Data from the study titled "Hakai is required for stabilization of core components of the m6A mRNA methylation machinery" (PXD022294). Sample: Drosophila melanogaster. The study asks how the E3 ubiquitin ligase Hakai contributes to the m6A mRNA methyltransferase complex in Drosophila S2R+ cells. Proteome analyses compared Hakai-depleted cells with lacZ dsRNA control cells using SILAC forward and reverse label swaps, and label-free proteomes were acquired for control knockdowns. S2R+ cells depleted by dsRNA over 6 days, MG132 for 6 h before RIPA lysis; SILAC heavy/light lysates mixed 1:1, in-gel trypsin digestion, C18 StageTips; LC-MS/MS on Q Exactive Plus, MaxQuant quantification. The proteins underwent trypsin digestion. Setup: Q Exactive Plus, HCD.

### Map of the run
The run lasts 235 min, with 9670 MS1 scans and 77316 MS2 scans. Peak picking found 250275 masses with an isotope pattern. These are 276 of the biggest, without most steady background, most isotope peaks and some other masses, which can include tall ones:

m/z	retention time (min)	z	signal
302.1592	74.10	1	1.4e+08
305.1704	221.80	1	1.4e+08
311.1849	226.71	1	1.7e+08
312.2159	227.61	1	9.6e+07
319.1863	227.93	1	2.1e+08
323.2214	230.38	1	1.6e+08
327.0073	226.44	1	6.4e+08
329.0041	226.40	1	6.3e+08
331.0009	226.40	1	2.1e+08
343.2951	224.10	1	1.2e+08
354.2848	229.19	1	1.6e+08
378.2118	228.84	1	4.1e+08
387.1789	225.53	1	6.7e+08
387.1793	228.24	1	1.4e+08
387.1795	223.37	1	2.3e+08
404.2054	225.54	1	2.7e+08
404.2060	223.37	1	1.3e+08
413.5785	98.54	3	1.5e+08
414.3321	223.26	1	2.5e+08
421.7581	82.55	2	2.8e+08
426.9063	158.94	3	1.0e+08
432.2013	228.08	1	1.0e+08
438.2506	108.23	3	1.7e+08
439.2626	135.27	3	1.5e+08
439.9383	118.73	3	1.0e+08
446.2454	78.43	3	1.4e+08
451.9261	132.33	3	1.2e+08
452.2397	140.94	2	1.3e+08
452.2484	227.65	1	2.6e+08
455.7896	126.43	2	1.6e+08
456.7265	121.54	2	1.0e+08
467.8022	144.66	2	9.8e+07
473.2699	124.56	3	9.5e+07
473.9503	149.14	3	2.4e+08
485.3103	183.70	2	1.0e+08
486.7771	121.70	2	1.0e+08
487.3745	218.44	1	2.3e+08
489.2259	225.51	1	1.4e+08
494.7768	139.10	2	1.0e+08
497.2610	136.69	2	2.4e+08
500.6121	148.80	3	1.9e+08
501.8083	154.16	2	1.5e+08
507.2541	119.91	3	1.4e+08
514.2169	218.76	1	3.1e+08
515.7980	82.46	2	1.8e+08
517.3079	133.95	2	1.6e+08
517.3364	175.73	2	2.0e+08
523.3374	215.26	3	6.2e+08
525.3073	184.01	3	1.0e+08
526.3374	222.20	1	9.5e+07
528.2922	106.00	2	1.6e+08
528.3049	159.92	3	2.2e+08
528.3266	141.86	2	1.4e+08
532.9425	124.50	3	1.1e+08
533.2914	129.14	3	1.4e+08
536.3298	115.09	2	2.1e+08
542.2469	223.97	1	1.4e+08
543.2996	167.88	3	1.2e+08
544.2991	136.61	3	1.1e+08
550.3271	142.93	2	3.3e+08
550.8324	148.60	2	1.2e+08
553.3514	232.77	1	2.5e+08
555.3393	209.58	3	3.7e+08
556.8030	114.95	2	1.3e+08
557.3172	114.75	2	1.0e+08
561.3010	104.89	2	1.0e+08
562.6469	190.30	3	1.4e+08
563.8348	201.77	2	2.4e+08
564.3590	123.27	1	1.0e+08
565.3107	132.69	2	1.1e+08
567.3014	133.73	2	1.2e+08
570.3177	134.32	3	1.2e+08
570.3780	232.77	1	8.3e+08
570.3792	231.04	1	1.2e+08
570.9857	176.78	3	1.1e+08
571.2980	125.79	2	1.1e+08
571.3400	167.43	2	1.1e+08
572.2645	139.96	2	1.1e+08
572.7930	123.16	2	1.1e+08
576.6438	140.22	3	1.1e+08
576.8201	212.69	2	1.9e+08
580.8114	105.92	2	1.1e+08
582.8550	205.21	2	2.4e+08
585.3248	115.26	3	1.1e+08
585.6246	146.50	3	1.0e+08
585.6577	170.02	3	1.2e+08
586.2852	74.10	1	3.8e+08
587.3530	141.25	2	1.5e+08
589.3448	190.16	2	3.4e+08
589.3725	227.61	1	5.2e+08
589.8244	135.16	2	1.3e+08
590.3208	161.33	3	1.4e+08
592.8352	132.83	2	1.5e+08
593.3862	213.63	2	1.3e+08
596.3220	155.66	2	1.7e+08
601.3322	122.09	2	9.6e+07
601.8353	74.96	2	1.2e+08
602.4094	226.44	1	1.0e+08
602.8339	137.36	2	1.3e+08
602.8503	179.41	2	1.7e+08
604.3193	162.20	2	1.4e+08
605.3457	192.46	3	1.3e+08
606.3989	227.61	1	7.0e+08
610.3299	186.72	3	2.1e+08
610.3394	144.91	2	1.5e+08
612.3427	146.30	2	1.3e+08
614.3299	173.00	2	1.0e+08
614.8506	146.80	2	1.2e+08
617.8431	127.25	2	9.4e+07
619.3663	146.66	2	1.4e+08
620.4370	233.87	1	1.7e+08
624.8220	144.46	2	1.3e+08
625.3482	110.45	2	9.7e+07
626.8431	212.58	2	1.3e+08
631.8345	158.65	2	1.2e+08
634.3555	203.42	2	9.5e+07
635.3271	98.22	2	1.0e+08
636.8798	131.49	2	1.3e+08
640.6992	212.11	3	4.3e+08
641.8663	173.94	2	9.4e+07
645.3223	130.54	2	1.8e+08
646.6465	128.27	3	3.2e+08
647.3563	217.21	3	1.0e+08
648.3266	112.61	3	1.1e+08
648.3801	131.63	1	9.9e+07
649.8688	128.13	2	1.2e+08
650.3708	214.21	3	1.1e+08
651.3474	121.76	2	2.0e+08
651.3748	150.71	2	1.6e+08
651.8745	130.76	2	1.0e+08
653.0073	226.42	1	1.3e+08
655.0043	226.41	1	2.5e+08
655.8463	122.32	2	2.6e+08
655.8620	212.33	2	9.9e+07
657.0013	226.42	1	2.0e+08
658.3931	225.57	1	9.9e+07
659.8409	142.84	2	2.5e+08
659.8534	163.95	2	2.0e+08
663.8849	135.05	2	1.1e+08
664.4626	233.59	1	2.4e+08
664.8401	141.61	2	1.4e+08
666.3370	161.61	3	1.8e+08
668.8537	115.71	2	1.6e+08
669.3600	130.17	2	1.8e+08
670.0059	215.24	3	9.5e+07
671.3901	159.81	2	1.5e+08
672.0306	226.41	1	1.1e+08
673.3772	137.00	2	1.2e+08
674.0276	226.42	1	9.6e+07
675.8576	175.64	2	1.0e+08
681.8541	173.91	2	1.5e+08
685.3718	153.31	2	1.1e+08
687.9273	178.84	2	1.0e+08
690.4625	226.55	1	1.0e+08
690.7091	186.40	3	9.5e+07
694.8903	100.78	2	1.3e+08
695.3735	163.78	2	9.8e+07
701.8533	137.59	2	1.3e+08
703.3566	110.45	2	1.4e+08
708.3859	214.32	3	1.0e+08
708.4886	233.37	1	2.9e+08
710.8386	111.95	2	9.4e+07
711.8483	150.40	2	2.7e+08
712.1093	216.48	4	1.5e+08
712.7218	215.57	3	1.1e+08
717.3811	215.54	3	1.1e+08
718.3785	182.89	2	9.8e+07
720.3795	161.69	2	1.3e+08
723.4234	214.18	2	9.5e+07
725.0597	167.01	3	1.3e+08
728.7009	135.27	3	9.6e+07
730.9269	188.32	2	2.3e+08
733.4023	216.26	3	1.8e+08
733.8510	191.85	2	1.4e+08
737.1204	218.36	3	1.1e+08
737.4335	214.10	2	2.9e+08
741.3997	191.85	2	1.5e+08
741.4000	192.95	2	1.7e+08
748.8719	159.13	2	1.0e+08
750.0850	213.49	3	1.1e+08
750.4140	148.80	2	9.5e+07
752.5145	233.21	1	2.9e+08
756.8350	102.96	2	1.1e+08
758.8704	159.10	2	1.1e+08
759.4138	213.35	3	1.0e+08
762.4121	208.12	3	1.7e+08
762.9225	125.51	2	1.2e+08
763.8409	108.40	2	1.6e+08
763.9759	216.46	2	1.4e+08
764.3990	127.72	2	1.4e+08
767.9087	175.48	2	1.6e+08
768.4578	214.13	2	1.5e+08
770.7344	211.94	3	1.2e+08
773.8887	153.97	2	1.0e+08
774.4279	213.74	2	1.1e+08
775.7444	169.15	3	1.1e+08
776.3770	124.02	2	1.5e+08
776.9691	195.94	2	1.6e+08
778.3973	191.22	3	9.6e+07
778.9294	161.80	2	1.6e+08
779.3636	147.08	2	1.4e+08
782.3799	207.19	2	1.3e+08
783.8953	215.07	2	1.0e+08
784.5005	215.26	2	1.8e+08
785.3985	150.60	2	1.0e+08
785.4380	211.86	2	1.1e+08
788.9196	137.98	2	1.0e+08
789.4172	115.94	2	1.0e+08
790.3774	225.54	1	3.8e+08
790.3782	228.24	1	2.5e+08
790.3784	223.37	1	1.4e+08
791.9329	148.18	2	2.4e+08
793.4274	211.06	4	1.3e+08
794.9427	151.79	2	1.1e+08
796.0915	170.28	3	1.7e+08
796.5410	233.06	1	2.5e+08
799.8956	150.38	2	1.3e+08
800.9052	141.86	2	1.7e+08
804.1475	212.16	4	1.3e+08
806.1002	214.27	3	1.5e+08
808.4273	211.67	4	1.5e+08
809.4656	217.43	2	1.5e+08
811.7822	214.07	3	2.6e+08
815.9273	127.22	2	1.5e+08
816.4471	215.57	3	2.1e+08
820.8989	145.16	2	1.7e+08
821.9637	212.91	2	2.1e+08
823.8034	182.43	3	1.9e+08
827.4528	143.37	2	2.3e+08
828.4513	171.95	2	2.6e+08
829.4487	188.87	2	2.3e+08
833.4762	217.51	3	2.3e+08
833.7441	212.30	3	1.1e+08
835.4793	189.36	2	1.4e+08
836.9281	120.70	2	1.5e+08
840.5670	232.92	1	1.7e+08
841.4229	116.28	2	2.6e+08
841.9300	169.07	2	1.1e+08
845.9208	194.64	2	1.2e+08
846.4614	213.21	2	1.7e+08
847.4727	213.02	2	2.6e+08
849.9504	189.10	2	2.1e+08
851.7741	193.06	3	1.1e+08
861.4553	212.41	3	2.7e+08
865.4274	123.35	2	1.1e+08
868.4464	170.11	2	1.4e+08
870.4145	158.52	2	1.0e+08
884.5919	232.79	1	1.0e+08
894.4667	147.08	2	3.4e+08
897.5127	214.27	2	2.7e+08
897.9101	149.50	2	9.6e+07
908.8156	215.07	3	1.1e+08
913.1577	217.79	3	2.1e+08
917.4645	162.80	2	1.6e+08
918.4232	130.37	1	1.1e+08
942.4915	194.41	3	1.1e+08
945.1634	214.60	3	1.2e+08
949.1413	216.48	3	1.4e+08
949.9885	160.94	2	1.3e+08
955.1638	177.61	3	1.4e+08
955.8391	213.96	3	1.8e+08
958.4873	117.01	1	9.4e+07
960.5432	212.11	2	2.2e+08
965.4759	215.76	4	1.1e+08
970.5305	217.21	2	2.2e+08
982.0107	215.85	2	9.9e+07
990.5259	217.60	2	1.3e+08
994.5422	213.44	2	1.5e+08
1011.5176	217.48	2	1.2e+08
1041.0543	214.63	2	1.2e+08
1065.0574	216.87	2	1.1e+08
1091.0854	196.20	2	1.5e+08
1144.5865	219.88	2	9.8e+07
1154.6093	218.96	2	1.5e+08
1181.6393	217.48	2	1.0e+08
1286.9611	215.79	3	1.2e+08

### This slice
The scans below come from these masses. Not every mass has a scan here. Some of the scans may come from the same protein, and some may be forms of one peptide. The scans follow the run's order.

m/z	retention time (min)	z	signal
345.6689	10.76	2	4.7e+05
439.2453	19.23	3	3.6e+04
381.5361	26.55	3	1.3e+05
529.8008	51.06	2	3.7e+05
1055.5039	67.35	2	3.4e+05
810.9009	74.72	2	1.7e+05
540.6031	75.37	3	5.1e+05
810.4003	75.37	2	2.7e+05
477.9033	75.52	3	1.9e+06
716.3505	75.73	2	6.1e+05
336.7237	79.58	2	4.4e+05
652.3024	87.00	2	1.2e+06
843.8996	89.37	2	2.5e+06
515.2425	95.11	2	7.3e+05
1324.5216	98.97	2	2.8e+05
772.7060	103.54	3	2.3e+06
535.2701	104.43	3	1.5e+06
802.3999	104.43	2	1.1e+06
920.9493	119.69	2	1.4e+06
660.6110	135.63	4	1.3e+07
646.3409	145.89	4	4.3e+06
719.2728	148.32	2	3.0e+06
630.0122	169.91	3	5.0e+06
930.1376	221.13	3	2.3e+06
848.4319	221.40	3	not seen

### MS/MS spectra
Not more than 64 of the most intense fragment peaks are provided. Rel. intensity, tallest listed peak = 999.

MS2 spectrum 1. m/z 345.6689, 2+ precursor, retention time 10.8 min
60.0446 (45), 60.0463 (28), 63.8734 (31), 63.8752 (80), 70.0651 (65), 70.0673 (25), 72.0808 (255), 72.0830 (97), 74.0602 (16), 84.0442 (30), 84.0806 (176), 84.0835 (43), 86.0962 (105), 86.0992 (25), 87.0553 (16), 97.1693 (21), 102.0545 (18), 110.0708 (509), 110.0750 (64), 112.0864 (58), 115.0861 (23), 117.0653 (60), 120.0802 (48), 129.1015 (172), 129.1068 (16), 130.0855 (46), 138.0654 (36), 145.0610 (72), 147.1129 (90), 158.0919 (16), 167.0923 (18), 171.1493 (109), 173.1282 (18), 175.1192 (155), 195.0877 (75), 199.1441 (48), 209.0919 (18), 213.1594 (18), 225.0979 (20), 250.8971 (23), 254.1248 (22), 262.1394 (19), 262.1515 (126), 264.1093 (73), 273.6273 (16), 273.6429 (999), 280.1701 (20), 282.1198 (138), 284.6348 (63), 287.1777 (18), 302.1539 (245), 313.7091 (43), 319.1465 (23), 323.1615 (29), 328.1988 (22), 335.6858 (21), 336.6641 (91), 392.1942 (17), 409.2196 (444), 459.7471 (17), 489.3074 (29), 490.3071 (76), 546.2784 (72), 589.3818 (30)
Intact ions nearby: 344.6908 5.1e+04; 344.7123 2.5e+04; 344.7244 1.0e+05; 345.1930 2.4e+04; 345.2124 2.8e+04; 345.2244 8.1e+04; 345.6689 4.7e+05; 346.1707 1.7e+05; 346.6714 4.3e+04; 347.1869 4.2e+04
Best candidate: unknown

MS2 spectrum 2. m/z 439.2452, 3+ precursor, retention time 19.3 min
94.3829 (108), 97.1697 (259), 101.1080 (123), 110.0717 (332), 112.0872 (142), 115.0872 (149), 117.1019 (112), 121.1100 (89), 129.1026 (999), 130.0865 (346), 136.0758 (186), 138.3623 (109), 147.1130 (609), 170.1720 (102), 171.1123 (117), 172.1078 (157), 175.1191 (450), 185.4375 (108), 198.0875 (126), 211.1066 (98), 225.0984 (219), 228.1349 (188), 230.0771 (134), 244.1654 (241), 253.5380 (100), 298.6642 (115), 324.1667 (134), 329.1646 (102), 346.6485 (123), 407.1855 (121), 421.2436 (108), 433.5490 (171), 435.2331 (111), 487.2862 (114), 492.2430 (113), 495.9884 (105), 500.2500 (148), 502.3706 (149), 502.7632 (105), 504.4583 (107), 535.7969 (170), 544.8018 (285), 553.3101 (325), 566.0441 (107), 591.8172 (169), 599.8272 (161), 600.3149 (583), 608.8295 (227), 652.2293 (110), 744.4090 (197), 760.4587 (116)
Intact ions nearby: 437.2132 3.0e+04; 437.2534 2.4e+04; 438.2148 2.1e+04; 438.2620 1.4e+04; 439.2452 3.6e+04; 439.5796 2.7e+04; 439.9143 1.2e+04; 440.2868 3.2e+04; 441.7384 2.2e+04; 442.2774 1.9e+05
Best candidate: VQDNVEEVKKK (prob. 95%)
Assigned peaks:
101.11  imm(K)
129.10  y1-H2O+
130.09  y1-NH3+
147.11  y1+
211.11  b2-NH3+
228.13  b2+
487.29  y8++
502.37  y4+
535.80  y9-H2O++
544.80  y9++
599.83  y10-H2O++
600.31  y10-NH3++
608.83  y10++
760.46  y6+

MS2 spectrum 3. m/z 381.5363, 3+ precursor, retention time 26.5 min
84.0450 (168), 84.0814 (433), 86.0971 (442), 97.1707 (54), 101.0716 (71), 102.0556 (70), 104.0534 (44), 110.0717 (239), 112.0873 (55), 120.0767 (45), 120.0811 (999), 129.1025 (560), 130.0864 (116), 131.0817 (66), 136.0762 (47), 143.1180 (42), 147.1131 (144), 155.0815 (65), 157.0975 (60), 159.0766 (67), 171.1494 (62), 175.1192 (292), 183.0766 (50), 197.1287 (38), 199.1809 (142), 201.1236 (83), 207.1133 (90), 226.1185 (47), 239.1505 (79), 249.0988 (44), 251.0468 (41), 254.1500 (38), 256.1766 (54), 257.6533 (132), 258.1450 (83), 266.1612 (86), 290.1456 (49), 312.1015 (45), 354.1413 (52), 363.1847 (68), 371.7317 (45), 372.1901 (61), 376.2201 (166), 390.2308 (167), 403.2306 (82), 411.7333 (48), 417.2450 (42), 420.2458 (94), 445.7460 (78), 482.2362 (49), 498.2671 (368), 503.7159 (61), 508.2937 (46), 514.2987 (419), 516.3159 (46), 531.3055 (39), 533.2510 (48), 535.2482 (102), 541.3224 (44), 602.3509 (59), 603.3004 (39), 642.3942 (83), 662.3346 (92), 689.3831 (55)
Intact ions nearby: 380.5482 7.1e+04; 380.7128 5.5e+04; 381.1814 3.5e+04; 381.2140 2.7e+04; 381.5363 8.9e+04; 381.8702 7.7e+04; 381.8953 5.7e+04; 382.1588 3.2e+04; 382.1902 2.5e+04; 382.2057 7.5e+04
Best candidate: FSEHKPIER (prob. 99%)
Assigned peaks:
84.05  imm(E-H2O)
84.08  imm(K-NH3)
86.10  imm(L/I)
102.06  imm(E)
110.07  imm(H)
112.09  imm(R-NH3)
120.08  imm(F)
175.12  y1+
207.11  a2+
257.65  y4++
266.16  HK internal
354.14  SEH internal
390.23  y6++
417.25  y3+
445.75  y7-H2O++
482.24  SEHK internal
498.27  y8++
514.30  y4+
642.39  y5+

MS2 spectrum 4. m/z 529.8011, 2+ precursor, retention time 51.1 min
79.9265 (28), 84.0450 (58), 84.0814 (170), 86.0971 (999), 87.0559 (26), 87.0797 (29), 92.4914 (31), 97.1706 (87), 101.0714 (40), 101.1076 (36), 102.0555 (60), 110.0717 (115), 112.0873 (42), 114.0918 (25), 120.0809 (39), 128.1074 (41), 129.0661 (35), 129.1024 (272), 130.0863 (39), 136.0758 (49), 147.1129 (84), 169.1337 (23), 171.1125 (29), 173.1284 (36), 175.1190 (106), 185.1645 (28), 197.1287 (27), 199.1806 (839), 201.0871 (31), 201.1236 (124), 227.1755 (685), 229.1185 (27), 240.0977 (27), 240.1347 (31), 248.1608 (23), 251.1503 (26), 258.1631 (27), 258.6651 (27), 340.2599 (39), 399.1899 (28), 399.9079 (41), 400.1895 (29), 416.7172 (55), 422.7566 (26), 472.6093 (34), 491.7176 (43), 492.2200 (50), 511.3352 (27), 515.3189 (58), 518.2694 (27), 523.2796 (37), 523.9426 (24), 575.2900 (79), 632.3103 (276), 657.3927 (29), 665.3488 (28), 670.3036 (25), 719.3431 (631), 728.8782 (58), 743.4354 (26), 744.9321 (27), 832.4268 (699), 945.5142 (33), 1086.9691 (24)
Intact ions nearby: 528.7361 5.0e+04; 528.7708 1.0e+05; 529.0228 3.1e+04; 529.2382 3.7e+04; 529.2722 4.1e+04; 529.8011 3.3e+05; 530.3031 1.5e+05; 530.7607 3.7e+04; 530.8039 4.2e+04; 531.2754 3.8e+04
Best candidate: IIISGGSQQR (prob. 99%)
Assigned peaks:
84.05  imm(Q-NH3)
86.10  imm(L/I)
101.07  imm(Q)
112.09  imm(R-NH3)
173.13  IS-CO internal
175.12  y1+
199.18  a2+
201.12  IS internal
227.18  b2+
340.26  b3+
416.72  y8++
518.27  y4+
575.29  y5+
632.31  y6+
719.34  y7+
832.43  y8+
945.51  y9+

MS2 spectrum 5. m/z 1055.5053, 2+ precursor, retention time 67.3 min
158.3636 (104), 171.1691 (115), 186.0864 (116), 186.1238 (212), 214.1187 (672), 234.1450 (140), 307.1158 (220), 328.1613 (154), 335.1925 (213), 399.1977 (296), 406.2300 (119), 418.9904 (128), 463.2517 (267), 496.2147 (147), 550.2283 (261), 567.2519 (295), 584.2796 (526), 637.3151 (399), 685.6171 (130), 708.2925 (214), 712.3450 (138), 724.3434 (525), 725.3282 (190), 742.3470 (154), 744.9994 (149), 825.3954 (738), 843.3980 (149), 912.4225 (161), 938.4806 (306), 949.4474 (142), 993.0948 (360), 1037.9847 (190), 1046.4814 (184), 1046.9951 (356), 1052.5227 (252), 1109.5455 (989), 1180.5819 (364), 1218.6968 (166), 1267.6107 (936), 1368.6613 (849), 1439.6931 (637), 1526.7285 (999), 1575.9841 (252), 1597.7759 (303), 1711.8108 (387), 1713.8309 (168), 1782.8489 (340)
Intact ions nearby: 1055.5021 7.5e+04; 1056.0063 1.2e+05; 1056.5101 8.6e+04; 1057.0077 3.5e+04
Best candidate: NVNANASATSAGNLTSSSGATSK (prob. 99%)
Assigned peaks:
186.09  NA internal
186.12  a2+
214.12  b2+
234.15  y2+
328.16  b3+
335.19  y3+
399.20  b4+
406.23  y4+
463.25  y5+
496.21  b5-NH3+
567.25  b6-NH3+
584.28  b6+
637.32  y7+
724.34  y8+
725.33  b8-NH3+
742.35  b8+
825.40  y9+
843.40  b9+
912.42  b10-H2O+
938.48  y10+
1047.00  p-NH3++
1052.52  y11+
1109.55  y12+
1180.58  y13+
1267.61  y14+
1368.66  y15+
1439.69  y16+
1526.73  y17+
1597.78  y18+
1711.81  y19+
1782.85  y20+

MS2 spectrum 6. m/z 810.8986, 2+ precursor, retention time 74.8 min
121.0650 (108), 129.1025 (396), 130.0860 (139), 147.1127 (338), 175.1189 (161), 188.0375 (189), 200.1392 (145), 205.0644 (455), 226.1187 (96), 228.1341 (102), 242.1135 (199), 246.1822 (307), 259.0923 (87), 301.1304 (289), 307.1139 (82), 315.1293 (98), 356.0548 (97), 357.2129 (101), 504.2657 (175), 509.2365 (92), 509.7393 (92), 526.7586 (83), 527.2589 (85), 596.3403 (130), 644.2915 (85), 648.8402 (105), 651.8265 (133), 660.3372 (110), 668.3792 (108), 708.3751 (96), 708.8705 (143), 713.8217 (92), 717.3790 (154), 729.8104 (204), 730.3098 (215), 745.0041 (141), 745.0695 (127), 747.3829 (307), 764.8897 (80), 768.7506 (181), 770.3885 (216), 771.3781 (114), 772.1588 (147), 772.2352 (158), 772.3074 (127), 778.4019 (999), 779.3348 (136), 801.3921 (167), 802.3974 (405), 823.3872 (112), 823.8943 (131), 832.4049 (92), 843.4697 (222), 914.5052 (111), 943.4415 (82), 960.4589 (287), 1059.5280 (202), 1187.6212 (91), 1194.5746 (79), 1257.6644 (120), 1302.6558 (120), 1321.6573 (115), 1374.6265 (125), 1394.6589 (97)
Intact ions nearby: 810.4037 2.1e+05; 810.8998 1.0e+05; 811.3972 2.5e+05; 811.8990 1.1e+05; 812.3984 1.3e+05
Best candidate: GM[Oxidation]IDKVQDNVEEVK via the M+1 peak (prob. 99%)
Assigned peaks:
129.10  y1-H2O+
130.09  y1-NH3+
147.11  y1+
205.06  b2+
246.18  y2+
357.21  y3-H2O+
504.27  y4+
509.24  b9++
509.74  b9++ isotope
596.34  b6-CH4SO+
651.83  y11++
660.34  b6+
708.38  y12++
708.87  y12++ isotope
717.38  y6+
770.39  b7-H2O+
771.38  b7-NH3+
778.40  p-CH4SO++
801.39  p-H2O++
832.40  y7+
943.44  y8-NH3+
960.46  y8+
1059.53  y9+
1187.62  y10+
1302.66  y11+
1374.63  b12+

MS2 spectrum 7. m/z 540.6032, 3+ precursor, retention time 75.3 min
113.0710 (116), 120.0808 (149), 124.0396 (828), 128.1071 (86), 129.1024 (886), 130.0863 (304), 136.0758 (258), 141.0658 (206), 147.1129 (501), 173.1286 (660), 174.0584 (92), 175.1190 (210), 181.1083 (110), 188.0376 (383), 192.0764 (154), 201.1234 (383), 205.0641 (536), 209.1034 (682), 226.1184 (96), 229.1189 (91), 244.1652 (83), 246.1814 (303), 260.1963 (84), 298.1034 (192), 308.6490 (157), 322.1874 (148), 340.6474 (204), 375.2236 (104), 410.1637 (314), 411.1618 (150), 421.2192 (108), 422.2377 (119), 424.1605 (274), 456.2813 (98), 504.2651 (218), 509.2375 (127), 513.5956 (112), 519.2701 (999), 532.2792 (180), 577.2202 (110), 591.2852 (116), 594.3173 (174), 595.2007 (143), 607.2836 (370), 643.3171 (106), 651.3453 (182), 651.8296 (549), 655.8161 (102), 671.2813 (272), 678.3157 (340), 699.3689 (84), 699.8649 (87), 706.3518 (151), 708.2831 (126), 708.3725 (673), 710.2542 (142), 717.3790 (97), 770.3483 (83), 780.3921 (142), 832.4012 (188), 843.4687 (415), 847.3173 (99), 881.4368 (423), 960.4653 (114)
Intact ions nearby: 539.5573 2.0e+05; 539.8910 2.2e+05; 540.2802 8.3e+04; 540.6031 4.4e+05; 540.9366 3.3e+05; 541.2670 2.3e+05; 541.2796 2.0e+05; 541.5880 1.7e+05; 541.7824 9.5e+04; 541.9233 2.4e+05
Best candidate: GM[Oxidation]IDKVQDNVEEVK (prob. 99%)
Assigned peaks:
129.10  y1-H2O+
130.09  y1-NH3+
141.07  b2-CH4SO+
147.11  y1+
205.06  b2+
246.18  y2+
375.22  y3+
456.28  IDKV internal
504.27  y4+
509.24  b9++
519.27  p-CH4SO+++
594.32  y10++
643.32  b6-NH3+
651.83  y11++
699.37  y6-H2O+
699.86  y12-NH3++
708.37  y12++
717.38  y6+
832.40  y7+
960.47  y8+

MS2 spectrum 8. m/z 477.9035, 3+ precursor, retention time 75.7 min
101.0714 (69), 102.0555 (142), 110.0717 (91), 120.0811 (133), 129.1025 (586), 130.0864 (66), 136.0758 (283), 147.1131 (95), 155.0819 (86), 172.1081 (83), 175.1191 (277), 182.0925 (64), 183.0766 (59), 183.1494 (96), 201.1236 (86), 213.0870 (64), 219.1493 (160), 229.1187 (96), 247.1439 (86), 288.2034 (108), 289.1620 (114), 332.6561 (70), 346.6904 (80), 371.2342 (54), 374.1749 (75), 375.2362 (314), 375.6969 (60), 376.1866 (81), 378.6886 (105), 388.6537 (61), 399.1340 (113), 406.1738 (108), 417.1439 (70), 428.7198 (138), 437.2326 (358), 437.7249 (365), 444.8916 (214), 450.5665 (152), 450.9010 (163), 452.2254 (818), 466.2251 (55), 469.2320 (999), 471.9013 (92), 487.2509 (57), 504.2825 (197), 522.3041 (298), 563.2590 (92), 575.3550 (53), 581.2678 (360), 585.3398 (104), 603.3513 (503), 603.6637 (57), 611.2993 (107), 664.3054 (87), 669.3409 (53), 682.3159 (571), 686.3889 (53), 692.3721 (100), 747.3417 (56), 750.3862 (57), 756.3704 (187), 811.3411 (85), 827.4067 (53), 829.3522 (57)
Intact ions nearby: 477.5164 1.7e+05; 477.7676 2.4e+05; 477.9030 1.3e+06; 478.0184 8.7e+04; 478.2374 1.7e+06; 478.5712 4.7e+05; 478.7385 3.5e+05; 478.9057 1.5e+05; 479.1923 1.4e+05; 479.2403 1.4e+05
Best candidate: KFVEVM[Oxidation]TEYNR (prob. 99%)
Assigned peaks:
102.06  imm(E)
120.08  imm(F)
136.08  imm(Y)
175.12  y1+
201.12  VE-CO internal
219.15  FV-CO internal
229.12  VE internal
247.14  FV internal
289.16  y2+
332.66  y5-H2O++
375.24  b3+
375.70  b6++
376.19  FVE internal
406.17  y6-H2O++
452.23  y3+
471.90  p-H2O+++
487.25  b4-NH3+
504.28  b4+
563.26  y4-H2O+
575.36  a5+
581.27  y4+
585.34  b5-H2O+
603.35  b5+
664.31  y5-H2O+
682.32  y5+
686.39  b6-CH4SO+
750.39  b6+
811.34  y6-H2O+
829.35  y6+

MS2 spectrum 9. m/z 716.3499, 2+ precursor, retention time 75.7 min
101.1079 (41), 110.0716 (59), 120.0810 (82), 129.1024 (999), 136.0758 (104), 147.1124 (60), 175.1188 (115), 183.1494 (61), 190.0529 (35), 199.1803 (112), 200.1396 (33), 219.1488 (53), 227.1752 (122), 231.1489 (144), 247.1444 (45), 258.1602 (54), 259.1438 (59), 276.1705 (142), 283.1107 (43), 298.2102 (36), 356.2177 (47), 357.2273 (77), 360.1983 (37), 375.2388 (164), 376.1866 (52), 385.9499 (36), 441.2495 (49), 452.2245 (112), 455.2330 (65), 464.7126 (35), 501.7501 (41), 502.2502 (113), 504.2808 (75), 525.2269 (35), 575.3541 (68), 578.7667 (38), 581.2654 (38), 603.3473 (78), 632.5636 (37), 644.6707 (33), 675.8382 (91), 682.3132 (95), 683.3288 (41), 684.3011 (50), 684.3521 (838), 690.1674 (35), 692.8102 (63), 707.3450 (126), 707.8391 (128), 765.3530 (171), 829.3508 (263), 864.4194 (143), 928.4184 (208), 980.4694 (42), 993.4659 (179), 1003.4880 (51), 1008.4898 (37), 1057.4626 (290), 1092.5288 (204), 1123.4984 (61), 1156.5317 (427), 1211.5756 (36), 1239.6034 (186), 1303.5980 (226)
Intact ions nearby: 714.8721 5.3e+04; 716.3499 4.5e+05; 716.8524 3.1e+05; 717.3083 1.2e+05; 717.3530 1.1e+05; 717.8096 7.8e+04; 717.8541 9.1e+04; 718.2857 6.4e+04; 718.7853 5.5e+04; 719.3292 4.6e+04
Same neutral mass as scan 8, at another charge and at about the same time. Shared peaks include scan 8's b3+, b4+, b5+, y1+, y3+, y4+, y5+ and y6+.
Best candidate: KFVEVM[Oxidation]TEYNR (prob. 99%)
Assigned peaks:
101.11  a1+
120.08  imm(F)
136.08  imm(Y)
175.12  y1+
258.16  b2-H2O+
259.14  b2-NH3+
276.17  b2+
357.23  b3-H2O+
375.24  b3+
376.19  FVE internal
452.22  y3+
464.71  y7++
504.28  b4+
575.35  a5+
578.77  y9++
581.27  y4+
603.35  b5+
682.31  y5+
684.35  p-CH4SO++
707.35  p-H2O++
707.84  p-NH3++
765.35  y6-CH4SO+
829.35  y6+
864.42  y7-CH4SO+
928.42  y7+
980.47  b8+
993.47  y8-CH4SO+
1057.46  y8+
1092.53  y9-CH4SO+
1156.53  y9+
1239.60  y10-CH4SO+
1303.60  y10+

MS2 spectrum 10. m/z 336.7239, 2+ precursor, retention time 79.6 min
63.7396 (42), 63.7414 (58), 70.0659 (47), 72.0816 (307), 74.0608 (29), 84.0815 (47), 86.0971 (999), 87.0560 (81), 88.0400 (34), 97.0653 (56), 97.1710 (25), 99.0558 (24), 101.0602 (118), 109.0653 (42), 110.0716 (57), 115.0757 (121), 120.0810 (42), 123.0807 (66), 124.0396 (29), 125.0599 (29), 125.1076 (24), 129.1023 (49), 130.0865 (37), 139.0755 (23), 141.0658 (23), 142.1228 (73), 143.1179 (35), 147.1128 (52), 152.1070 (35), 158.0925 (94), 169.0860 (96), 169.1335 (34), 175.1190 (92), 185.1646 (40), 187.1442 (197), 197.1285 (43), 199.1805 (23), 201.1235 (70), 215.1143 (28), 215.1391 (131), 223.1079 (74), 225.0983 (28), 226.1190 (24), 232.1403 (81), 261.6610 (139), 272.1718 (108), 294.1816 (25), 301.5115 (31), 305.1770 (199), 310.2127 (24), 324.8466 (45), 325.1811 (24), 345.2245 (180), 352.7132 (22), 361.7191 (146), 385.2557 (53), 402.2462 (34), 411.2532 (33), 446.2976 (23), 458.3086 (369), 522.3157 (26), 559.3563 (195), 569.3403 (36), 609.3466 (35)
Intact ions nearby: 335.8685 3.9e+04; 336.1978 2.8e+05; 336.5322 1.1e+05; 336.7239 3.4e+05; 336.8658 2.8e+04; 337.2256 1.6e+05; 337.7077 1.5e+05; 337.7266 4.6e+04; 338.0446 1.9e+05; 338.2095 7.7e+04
Best candidate: unknown

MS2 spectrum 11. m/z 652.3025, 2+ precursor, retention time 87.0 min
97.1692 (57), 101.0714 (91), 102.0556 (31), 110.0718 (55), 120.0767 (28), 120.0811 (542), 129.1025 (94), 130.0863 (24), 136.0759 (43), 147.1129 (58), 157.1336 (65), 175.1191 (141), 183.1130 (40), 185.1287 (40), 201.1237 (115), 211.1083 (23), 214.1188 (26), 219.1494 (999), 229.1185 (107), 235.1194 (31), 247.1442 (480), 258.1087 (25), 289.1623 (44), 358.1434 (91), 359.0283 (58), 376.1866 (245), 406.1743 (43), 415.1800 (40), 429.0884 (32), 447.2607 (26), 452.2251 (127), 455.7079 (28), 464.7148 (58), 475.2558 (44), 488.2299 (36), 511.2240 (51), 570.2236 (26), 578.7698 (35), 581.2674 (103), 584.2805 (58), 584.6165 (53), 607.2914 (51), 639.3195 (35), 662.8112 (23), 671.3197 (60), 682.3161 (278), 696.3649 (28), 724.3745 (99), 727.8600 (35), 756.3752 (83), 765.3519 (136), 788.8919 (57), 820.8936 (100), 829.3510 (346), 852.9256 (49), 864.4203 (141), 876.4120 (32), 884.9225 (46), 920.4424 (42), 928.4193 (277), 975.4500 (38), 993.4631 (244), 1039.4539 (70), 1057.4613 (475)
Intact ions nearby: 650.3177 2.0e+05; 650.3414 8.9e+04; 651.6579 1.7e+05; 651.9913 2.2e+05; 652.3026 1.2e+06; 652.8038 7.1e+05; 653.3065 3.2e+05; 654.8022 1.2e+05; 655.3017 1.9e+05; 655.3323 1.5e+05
Against scan 9, this peptide measures about 128.09 Da lighter. The peaks in common include that scan's y3+, y4+, y5+, y6+, y7+, y7++, y8+ and y9++. Moved by the same mass: that scan's b3+ to 247.14 (b2+ here), b4+ to 376.19 (b3+ here), b5+ to 475.26 (b4+ here).
Best candidate: FVEVM[Oxidation]TEYNR (prob. 99%)
Assigned peaks:
102.06  imm(E)
120.08  imm(F)
136.08  imm(Y)
175.12  y1+
201.12  VE-CO internal
211.11  VE-H2O internal
219.15  a2+
229.12  VE internal
247.14  b2+
289.16  y2+
376.19  b3+
406.17  y6-H2O++
415.18  y6++
447.26  a4+
452.23  y3+
455.71  y7-H2O++
464.71  y7++
475.26  b4+
578.77  y9++
581.27  y4+
682.32  y5+
765.35  y6-CH4SO+
829.35  y6+
864.42  y7-CH4SO+
928.42  y7+
993.46  y8-CH4SO+
1039.45  y8-H2O+
1057.46  y8+

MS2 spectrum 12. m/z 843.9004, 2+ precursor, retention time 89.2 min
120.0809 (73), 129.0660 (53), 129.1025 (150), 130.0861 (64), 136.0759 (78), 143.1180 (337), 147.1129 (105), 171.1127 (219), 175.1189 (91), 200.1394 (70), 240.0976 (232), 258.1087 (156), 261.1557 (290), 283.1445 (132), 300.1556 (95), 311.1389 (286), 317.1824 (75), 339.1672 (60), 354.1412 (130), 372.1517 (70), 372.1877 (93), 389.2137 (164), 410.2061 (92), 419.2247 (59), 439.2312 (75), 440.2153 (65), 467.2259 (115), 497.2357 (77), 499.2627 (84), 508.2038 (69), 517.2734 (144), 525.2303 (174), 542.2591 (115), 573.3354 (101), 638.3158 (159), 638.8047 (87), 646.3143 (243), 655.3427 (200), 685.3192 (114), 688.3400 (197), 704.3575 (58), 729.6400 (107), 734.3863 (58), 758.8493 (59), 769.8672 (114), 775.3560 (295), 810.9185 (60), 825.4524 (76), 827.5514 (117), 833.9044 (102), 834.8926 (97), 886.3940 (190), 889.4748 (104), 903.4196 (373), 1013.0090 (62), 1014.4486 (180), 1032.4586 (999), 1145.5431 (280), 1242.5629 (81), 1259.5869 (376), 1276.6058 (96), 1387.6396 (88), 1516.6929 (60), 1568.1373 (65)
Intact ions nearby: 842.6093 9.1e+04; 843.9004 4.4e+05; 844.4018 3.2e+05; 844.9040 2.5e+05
Best candidate: GIEQNIEQEEQQNK (prob. 99%)
Assigned peaks:
129.10  y1-H2O+
130.09  y1-NH3+
143.12  a2+
147.11  y1+
171.11  b2+
240.10  EQ-H2O internal
258.11  EQ internal
261.16  y2+
300.16  b3+
354.14  EQN-H2O internal
372.15  EQN internal
372.19  y3-NH3+
389.21  y3+
410.21  b4-H2O+
499.26  y4-H2O+
517.27  y4+
525.23  b5-NH3+
542.26  b5+
638.32  b6-NH3+
646.31  y5+
655.34  b6+
685.32  y11-H2O++
758.85  y12++
775.36  y6+
834.89  p-H2O++
886.39  y7-NH3+
903.42  y7+
1014.45  y8-H2O+
1032.46  y8+
1145.54  y9+
1242.56  y10-NH3+
1259.59  y10+
1387.64  y11+
1516.69  y12+

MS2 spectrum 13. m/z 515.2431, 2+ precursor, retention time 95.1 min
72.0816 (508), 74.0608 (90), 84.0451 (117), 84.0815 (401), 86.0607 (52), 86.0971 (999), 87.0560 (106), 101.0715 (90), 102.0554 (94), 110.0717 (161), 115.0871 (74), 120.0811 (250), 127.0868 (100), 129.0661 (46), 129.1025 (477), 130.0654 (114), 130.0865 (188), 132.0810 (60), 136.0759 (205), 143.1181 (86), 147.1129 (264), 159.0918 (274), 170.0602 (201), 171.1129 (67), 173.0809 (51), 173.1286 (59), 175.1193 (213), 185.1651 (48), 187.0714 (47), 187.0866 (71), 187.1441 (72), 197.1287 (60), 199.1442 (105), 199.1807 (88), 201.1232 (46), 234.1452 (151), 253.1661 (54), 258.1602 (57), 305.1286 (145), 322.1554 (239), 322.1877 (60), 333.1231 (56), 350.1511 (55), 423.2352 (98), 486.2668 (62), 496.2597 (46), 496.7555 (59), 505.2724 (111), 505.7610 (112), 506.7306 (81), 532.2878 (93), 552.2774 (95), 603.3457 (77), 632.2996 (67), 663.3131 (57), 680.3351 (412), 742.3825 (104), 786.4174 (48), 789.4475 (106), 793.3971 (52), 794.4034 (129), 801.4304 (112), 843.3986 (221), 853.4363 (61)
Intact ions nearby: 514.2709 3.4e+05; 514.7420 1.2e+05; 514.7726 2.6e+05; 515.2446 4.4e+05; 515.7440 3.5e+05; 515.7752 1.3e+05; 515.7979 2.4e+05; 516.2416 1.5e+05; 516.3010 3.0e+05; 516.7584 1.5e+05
Best candidate: WYQETFR (prob. 99%)
Assigned peaks:
74.06  imm(T)
84.05  imm(E-H2O)
101.07  imm(Q)
102.06  imm(E)
120.08  imm(F)
136.08  imm(Y)
159.09  imm(W)
175.12  y1+
322.16  a2+
322.19  y2+
350.15  b2+
423.24  y3+
506.73  p-NH3++
552.28  y4+
663.31  y5-NH3+
680.34  y5+
843.40  y6+

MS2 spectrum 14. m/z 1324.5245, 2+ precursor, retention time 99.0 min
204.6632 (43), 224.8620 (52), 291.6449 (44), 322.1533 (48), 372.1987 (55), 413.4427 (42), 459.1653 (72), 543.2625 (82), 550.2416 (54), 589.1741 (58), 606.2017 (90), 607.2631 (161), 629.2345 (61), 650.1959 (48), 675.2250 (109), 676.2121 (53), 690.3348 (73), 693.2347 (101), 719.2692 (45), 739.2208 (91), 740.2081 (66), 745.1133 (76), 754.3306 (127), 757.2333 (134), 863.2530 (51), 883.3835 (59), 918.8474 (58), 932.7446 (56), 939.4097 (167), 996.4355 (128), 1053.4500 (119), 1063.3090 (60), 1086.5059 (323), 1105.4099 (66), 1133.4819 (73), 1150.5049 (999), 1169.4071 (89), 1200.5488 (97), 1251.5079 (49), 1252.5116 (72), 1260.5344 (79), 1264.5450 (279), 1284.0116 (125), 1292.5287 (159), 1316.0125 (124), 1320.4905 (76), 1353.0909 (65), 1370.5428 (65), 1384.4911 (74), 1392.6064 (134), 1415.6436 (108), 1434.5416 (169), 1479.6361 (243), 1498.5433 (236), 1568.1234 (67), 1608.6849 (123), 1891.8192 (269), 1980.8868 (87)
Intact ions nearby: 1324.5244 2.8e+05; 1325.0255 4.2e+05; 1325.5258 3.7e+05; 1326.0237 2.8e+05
Best candidate: no reliable match

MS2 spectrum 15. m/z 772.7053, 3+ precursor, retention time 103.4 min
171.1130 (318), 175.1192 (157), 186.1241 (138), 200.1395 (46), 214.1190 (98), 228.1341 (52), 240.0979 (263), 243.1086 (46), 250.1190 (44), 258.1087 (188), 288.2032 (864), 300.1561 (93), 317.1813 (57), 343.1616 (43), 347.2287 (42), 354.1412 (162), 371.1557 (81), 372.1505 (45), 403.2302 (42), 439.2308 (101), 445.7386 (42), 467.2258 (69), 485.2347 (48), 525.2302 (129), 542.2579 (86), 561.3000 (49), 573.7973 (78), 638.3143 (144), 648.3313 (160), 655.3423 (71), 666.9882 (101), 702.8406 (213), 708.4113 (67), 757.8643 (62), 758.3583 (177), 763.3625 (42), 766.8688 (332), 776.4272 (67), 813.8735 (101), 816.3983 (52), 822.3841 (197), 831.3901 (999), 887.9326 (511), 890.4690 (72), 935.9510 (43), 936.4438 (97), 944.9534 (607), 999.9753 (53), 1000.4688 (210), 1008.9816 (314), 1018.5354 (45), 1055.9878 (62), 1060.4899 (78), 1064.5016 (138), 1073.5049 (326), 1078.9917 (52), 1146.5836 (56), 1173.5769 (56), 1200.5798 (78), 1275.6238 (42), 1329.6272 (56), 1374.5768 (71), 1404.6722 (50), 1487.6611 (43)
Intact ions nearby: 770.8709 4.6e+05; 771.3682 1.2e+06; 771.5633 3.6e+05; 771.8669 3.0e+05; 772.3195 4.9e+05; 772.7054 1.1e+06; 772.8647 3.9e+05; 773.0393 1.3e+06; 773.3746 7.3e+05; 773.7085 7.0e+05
Against scan 12, this peptide measures about 629.31 Da heavier. Recurring here: scan 12's b2+, b3+, b5+ and b6+. Shifted by that mass: scan 12's y1+ to 776.43 (y7+ here), y2+ to 890.47 (y8+ here), y3+ to 1018.54 (y9+ here), y4+ to 1146.58 (y10+ here), y5+ to 1275.62 (y11+ here).
Best candidate: GIEQNIEQEEQQNKSSADLR (prob. 99%)
Assigned peaks:
171.11  b2+
175.12  y1+
200.14  NI-CO internal
228.13  NI internal
240.10  EQ-H2O internal
243.11  QN internal
258.11  EQ internal
288.20  y2+
300.16  b3+
354.14  EQN-H2O internal
372.15  EQN internal
403.23  y3+
445.74  y8++
485.23  IEQN internal
525.23  b5-NH3+
542.26  b5+
561.30  y5+
573.80  y10++
638.31  y11++
648.33  y6+
655.34  b6+
702.84  y12++
757.86  y13-H2O++
758.36  y13-NH3++
766.87  y13++
776.43  y7+
822.38  y14-H2O++
831.39  y14++
887.93  y15++
890.47  y8+
935.95  y16-H2O++
936.44  y16-NH3++
944.95  y16++
999.98  y17-H2O++
1000.47  y17-NH3++
1008.98  y17++
1018.54  y9+
1064.50  y18-H2O++
1073.50  y18++
1146.58  y10+
1275.62  y11+
1404.67  y12+

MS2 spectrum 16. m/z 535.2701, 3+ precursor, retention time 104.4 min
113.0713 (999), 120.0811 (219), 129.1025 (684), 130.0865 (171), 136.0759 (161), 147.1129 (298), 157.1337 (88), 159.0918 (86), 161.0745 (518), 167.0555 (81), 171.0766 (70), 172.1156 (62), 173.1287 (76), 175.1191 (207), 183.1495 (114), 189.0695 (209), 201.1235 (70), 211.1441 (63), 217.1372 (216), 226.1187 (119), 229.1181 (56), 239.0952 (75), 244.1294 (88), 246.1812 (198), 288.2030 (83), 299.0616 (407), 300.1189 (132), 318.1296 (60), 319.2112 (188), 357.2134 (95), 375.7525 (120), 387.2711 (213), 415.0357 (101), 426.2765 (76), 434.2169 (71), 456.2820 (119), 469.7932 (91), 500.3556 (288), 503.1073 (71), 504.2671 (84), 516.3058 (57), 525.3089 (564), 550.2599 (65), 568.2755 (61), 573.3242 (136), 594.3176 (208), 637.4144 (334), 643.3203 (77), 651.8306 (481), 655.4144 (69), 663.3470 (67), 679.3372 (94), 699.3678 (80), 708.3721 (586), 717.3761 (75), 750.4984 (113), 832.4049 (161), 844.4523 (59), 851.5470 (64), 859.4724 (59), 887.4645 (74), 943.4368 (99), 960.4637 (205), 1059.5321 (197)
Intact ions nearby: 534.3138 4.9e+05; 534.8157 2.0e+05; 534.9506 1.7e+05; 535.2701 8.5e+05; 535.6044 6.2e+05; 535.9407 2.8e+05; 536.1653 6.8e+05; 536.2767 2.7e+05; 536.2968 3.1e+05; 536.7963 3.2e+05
Compared with scan 7, this peptide measures about 16.00 Da lighter. Shared peaks include that scan's y2+, y4+, y6+, y7+, y8+, y10++, y11++ and y12++. Shifted by that mass: scan 7's b2+ to 189.07.
Best candidate: GMIDKVQDNVEEVK (prob. 99%)
Assigned peaks:
129.10  y1-H2O+
130.09  y1-NH3+
147.11  y1+
161.07  a2+
189.07  b2+
246.18  y2+
357.21  y3-H2O+
456.28  IDKV internal
504.27  y4+
594.32  y10++
643.32  y11-NH3++
651.83  y11++
699.37  y6-H2O+
708.37  y12++
717.38  y6+
832.40  y7+
943.44  y8-NH3+
960.46  y8+
1059.53  y9+

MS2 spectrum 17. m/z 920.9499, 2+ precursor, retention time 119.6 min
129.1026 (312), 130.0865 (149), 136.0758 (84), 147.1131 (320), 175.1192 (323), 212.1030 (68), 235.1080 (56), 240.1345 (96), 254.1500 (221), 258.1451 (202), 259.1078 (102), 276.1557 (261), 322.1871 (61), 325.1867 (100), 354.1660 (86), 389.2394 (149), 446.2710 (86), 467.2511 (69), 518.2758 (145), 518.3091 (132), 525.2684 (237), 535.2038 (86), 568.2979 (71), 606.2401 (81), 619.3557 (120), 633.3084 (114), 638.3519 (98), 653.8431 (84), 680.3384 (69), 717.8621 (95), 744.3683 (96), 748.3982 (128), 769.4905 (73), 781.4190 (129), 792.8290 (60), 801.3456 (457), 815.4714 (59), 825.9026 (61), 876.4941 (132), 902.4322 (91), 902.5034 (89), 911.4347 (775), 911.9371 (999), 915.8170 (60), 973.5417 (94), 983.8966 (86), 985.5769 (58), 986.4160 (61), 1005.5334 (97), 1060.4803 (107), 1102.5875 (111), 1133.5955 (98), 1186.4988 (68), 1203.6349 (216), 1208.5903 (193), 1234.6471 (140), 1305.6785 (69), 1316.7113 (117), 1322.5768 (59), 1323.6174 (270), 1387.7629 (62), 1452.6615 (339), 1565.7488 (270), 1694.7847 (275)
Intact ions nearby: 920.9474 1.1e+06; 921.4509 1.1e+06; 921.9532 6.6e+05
Best candidate: [Gln->pyro-Glu]-QLEITGRPTNDDELEK (prob. 99%)
Assigned peaks:
129.10  y1-H2O+
130.09  y1-NH3+
147.11  y1+
258.15  y2-H2O+
276.16  y2+
354.17  b3+
389.24  y3+
467.25  b4+
568.30  b5+
633.31  y5+
744.37  y13++
781.42  b7+
911.94  p-H2O++
1060.48  y9+
1208.59  b11+
1323.62  b12+
1452.66  b13+
1565.75  b14+
1694.78  b15+

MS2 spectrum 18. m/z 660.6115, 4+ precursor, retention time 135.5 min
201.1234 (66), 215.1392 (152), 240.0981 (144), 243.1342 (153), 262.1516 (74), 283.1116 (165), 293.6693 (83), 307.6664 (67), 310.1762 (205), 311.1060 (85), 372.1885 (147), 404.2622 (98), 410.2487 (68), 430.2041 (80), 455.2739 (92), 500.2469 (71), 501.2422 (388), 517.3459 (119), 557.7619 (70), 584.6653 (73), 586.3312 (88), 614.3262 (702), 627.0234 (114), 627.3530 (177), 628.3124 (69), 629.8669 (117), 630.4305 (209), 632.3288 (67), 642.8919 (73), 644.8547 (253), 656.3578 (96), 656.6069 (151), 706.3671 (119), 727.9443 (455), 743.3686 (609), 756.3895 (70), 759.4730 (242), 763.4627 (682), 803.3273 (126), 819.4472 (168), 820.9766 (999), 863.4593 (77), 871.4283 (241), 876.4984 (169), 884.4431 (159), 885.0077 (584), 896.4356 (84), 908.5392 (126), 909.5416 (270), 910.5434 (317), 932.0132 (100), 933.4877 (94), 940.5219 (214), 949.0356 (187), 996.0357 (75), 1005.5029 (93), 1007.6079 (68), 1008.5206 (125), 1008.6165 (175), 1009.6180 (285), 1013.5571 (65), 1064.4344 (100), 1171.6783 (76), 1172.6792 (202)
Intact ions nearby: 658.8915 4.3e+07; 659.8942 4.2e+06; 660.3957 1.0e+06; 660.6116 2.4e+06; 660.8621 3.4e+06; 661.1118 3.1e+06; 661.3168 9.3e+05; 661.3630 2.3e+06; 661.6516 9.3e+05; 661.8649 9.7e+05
Best candidate: unknown

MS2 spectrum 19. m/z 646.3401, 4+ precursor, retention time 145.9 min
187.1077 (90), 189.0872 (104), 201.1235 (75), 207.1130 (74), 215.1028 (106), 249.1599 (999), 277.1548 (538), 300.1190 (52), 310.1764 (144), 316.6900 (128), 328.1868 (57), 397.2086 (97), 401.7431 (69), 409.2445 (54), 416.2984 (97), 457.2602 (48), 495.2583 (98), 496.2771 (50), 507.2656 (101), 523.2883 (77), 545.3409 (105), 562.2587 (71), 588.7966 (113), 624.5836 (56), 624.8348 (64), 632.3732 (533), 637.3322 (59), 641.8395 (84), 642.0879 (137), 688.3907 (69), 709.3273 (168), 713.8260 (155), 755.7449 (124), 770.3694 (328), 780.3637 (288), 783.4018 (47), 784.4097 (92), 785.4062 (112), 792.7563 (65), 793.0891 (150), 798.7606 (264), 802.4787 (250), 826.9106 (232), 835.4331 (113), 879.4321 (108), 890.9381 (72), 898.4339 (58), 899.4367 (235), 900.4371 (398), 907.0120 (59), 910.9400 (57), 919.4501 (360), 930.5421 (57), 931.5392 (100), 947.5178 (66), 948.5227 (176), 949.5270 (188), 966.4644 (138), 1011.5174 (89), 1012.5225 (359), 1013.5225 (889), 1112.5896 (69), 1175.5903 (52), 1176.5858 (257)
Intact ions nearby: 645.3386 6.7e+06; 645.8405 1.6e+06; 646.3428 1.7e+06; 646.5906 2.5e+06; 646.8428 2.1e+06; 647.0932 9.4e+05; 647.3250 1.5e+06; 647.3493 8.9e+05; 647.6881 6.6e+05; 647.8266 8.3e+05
Best candidate: unknown

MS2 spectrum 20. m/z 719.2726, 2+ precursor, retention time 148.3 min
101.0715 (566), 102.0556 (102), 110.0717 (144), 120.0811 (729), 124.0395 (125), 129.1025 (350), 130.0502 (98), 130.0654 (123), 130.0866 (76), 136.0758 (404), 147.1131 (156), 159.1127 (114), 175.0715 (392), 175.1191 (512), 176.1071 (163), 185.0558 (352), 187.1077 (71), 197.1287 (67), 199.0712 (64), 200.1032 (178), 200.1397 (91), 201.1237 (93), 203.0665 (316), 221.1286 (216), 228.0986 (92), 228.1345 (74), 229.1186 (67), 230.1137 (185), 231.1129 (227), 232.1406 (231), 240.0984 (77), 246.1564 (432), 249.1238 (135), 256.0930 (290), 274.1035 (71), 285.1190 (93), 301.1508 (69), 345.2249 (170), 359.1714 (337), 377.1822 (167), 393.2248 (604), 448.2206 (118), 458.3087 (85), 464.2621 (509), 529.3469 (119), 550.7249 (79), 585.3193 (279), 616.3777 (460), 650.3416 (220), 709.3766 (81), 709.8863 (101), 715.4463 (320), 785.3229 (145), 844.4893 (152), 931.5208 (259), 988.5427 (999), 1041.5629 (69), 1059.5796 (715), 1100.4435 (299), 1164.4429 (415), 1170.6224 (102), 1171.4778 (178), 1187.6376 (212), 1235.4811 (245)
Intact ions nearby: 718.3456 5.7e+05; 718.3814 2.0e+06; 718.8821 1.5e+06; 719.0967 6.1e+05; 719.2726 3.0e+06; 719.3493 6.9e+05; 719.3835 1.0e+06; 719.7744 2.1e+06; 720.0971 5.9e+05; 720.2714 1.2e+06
Best candidate: no peptide assigned

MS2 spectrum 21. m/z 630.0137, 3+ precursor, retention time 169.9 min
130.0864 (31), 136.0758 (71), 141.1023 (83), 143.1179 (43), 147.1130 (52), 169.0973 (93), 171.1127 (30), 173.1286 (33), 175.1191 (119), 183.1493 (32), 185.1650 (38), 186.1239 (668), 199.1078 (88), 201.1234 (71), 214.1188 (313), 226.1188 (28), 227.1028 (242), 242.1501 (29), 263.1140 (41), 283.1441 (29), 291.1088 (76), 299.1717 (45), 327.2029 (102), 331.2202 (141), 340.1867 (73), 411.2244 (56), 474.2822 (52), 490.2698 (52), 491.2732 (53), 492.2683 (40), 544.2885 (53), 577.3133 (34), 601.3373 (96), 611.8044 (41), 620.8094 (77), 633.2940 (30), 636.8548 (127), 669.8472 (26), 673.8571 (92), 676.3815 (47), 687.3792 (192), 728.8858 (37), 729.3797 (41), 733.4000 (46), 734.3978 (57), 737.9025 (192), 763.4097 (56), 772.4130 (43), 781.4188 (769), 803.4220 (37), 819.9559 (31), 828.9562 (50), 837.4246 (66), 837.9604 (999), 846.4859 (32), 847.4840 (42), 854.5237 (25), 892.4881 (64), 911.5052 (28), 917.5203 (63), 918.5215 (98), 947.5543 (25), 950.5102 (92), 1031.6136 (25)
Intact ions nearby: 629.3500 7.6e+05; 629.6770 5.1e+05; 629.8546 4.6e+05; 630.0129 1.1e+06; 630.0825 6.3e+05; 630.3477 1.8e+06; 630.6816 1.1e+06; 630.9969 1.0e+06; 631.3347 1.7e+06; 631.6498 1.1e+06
Best candidate: NVLSTTASSVNALIADRR (prob. 90%)
Assigned peaks:
173.13  LS-CO internal
175.12  y1+
186.12  a2+
201.12  LS internal
214.12  b2+
299.17  NAL internal
327.20  b3+
331.22  y2+
601.34  y11++
636.85  y12++
737.90  y14++
772.41  y15-H2O++
781.42  y15++
828.96  y16-H2O++
837.96  y16++
911.51  y8-NH3+

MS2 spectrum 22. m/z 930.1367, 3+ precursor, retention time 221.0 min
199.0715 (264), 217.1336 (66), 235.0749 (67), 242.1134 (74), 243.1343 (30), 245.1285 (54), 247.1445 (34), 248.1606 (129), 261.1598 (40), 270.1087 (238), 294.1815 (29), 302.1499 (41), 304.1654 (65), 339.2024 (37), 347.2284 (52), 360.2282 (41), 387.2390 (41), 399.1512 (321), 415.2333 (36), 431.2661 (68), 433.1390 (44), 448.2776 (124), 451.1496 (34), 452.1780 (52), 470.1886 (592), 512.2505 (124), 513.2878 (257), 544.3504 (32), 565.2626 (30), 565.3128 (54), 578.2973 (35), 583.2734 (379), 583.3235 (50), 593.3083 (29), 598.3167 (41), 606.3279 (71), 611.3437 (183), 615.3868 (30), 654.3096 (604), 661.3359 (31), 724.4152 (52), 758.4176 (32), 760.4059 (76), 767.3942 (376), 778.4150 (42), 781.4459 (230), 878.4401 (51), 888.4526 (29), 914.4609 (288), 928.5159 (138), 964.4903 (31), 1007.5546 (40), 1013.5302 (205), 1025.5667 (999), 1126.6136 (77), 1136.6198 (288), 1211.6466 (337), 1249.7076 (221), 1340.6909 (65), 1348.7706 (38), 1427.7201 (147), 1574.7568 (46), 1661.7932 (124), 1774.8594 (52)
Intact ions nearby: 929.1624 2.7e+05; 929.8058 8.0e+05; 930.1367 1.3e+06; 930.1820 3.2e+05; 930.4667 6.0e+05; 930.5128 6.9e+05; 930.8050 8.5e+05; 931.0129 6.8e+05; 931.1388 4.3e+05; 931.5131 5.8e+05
Best candidate: not identified

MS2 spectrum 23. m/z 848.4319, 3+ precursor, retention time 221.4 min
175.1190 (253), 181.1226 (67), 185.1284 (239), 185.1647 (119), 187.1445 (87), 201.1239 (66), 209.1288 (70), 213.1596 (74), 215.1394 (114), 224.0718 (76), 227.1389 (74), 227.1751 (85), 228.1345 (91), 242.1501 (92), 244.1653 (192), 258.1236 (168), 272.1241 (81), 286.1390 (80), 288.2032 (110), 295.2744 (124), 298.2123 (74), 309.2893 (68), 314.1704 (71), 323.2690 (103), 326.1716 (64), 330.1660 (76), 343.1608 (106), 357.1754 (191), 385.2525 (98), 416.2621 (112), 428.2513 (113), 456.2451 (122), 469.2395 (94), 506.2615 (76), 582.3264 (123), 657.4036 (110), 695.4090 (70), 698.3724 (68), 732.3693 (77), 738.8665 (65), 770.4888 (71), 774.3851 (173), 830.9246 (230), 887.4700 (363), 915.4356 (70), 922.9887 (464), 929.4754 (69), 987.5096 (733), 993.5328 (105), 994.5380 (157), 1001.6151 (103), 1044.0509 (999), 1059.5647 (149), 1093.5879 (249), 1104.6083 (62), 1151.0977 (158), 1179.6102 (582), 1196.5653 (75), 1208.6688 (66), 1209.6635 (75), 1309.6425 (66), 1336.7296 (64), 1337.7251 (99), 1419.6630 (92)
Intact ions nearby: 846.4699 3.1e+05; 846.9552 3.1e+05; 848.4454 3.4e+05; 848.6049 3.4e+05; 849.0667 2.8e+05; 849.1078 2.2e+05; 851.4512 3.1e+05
Best candidate: not identified

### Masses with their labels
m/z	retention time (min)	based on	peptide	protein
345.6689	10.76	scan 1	unlabelled	-
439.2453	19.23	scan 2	VQDNVEEVKKK	Syx1A
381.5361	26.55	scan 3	FSEHKPIER	mEFG1
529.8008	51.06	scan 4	IIISGGSQQR	FI19420p1 (Q9VZ00)
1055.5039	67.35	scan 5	NVNANASATSAGNLTSSSGATSK	FI19420p1 (Q9VZ00)
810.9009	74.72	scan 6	GM[Oxidation]IDKVQDNVEEVK via the M+1 peak	Syx1A
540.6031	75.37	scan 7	GM[Oxidation]IDKVQDNVEEVK	Syx1A
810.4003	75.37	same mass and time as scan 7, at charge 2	GM[Oxidation]IDKVQDNVEEVK	Syx1A
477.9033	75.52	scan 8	KFVEVM[Oxidation]TEYNR	Syx1A
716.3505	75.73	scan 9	KFVEVM[Oxidation]TEYNR	Syx1A
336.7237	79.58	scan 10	unlabelled	-
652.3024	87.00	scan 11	FVEVM[Oxidation]TEYNR	Syx1A
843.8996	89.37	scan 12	GIEQNIEQEEQQNK	Syx1A
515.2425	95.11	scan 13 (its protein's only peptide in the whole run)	WYQETFR	CG7840 (rests on one peptide)
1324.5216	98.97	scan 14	unlabelled	-
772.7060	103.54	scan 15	GIEQNIEQEEQQNKSSADLR	Syx1A
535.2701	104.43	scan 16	GMIDKVQDNVEEVK	Syx1A
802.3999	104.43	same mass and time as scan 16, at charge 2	GMIDKVQDNVEEVK	Syx1A
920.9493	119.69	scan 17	[Gln->pyro-Glu]-QLEITGRPTNDDELEK	Syx1A
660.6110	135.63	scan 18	unlabelled	-
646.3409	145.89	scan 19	unlabelled	-
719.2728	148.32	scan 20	unlabelled	-
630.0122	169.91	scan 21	NVLSTTASSVNALIADRR	FI19420p1 (Q9VZ00)
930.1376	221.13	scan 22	unlabelled	-
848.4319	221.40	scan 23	unlabelled	-

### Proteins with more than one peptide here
- Scans 2, 6, 7, 8, 9, 11, 12, 15, 16 and 17: 7 peptides of Syntaxin-1A (Syx1A, Q24547). These scans cover residues 45-60, 98-117, 129-139 and 155-170 of its 291 residues.
- Scans 4, 5 and 21: 3 peptides of FI19420p1 (Dmel\CG1737, Q9VZ00). These scans cover residues 281-303, 369-378 and 682-699 of its 943 residues.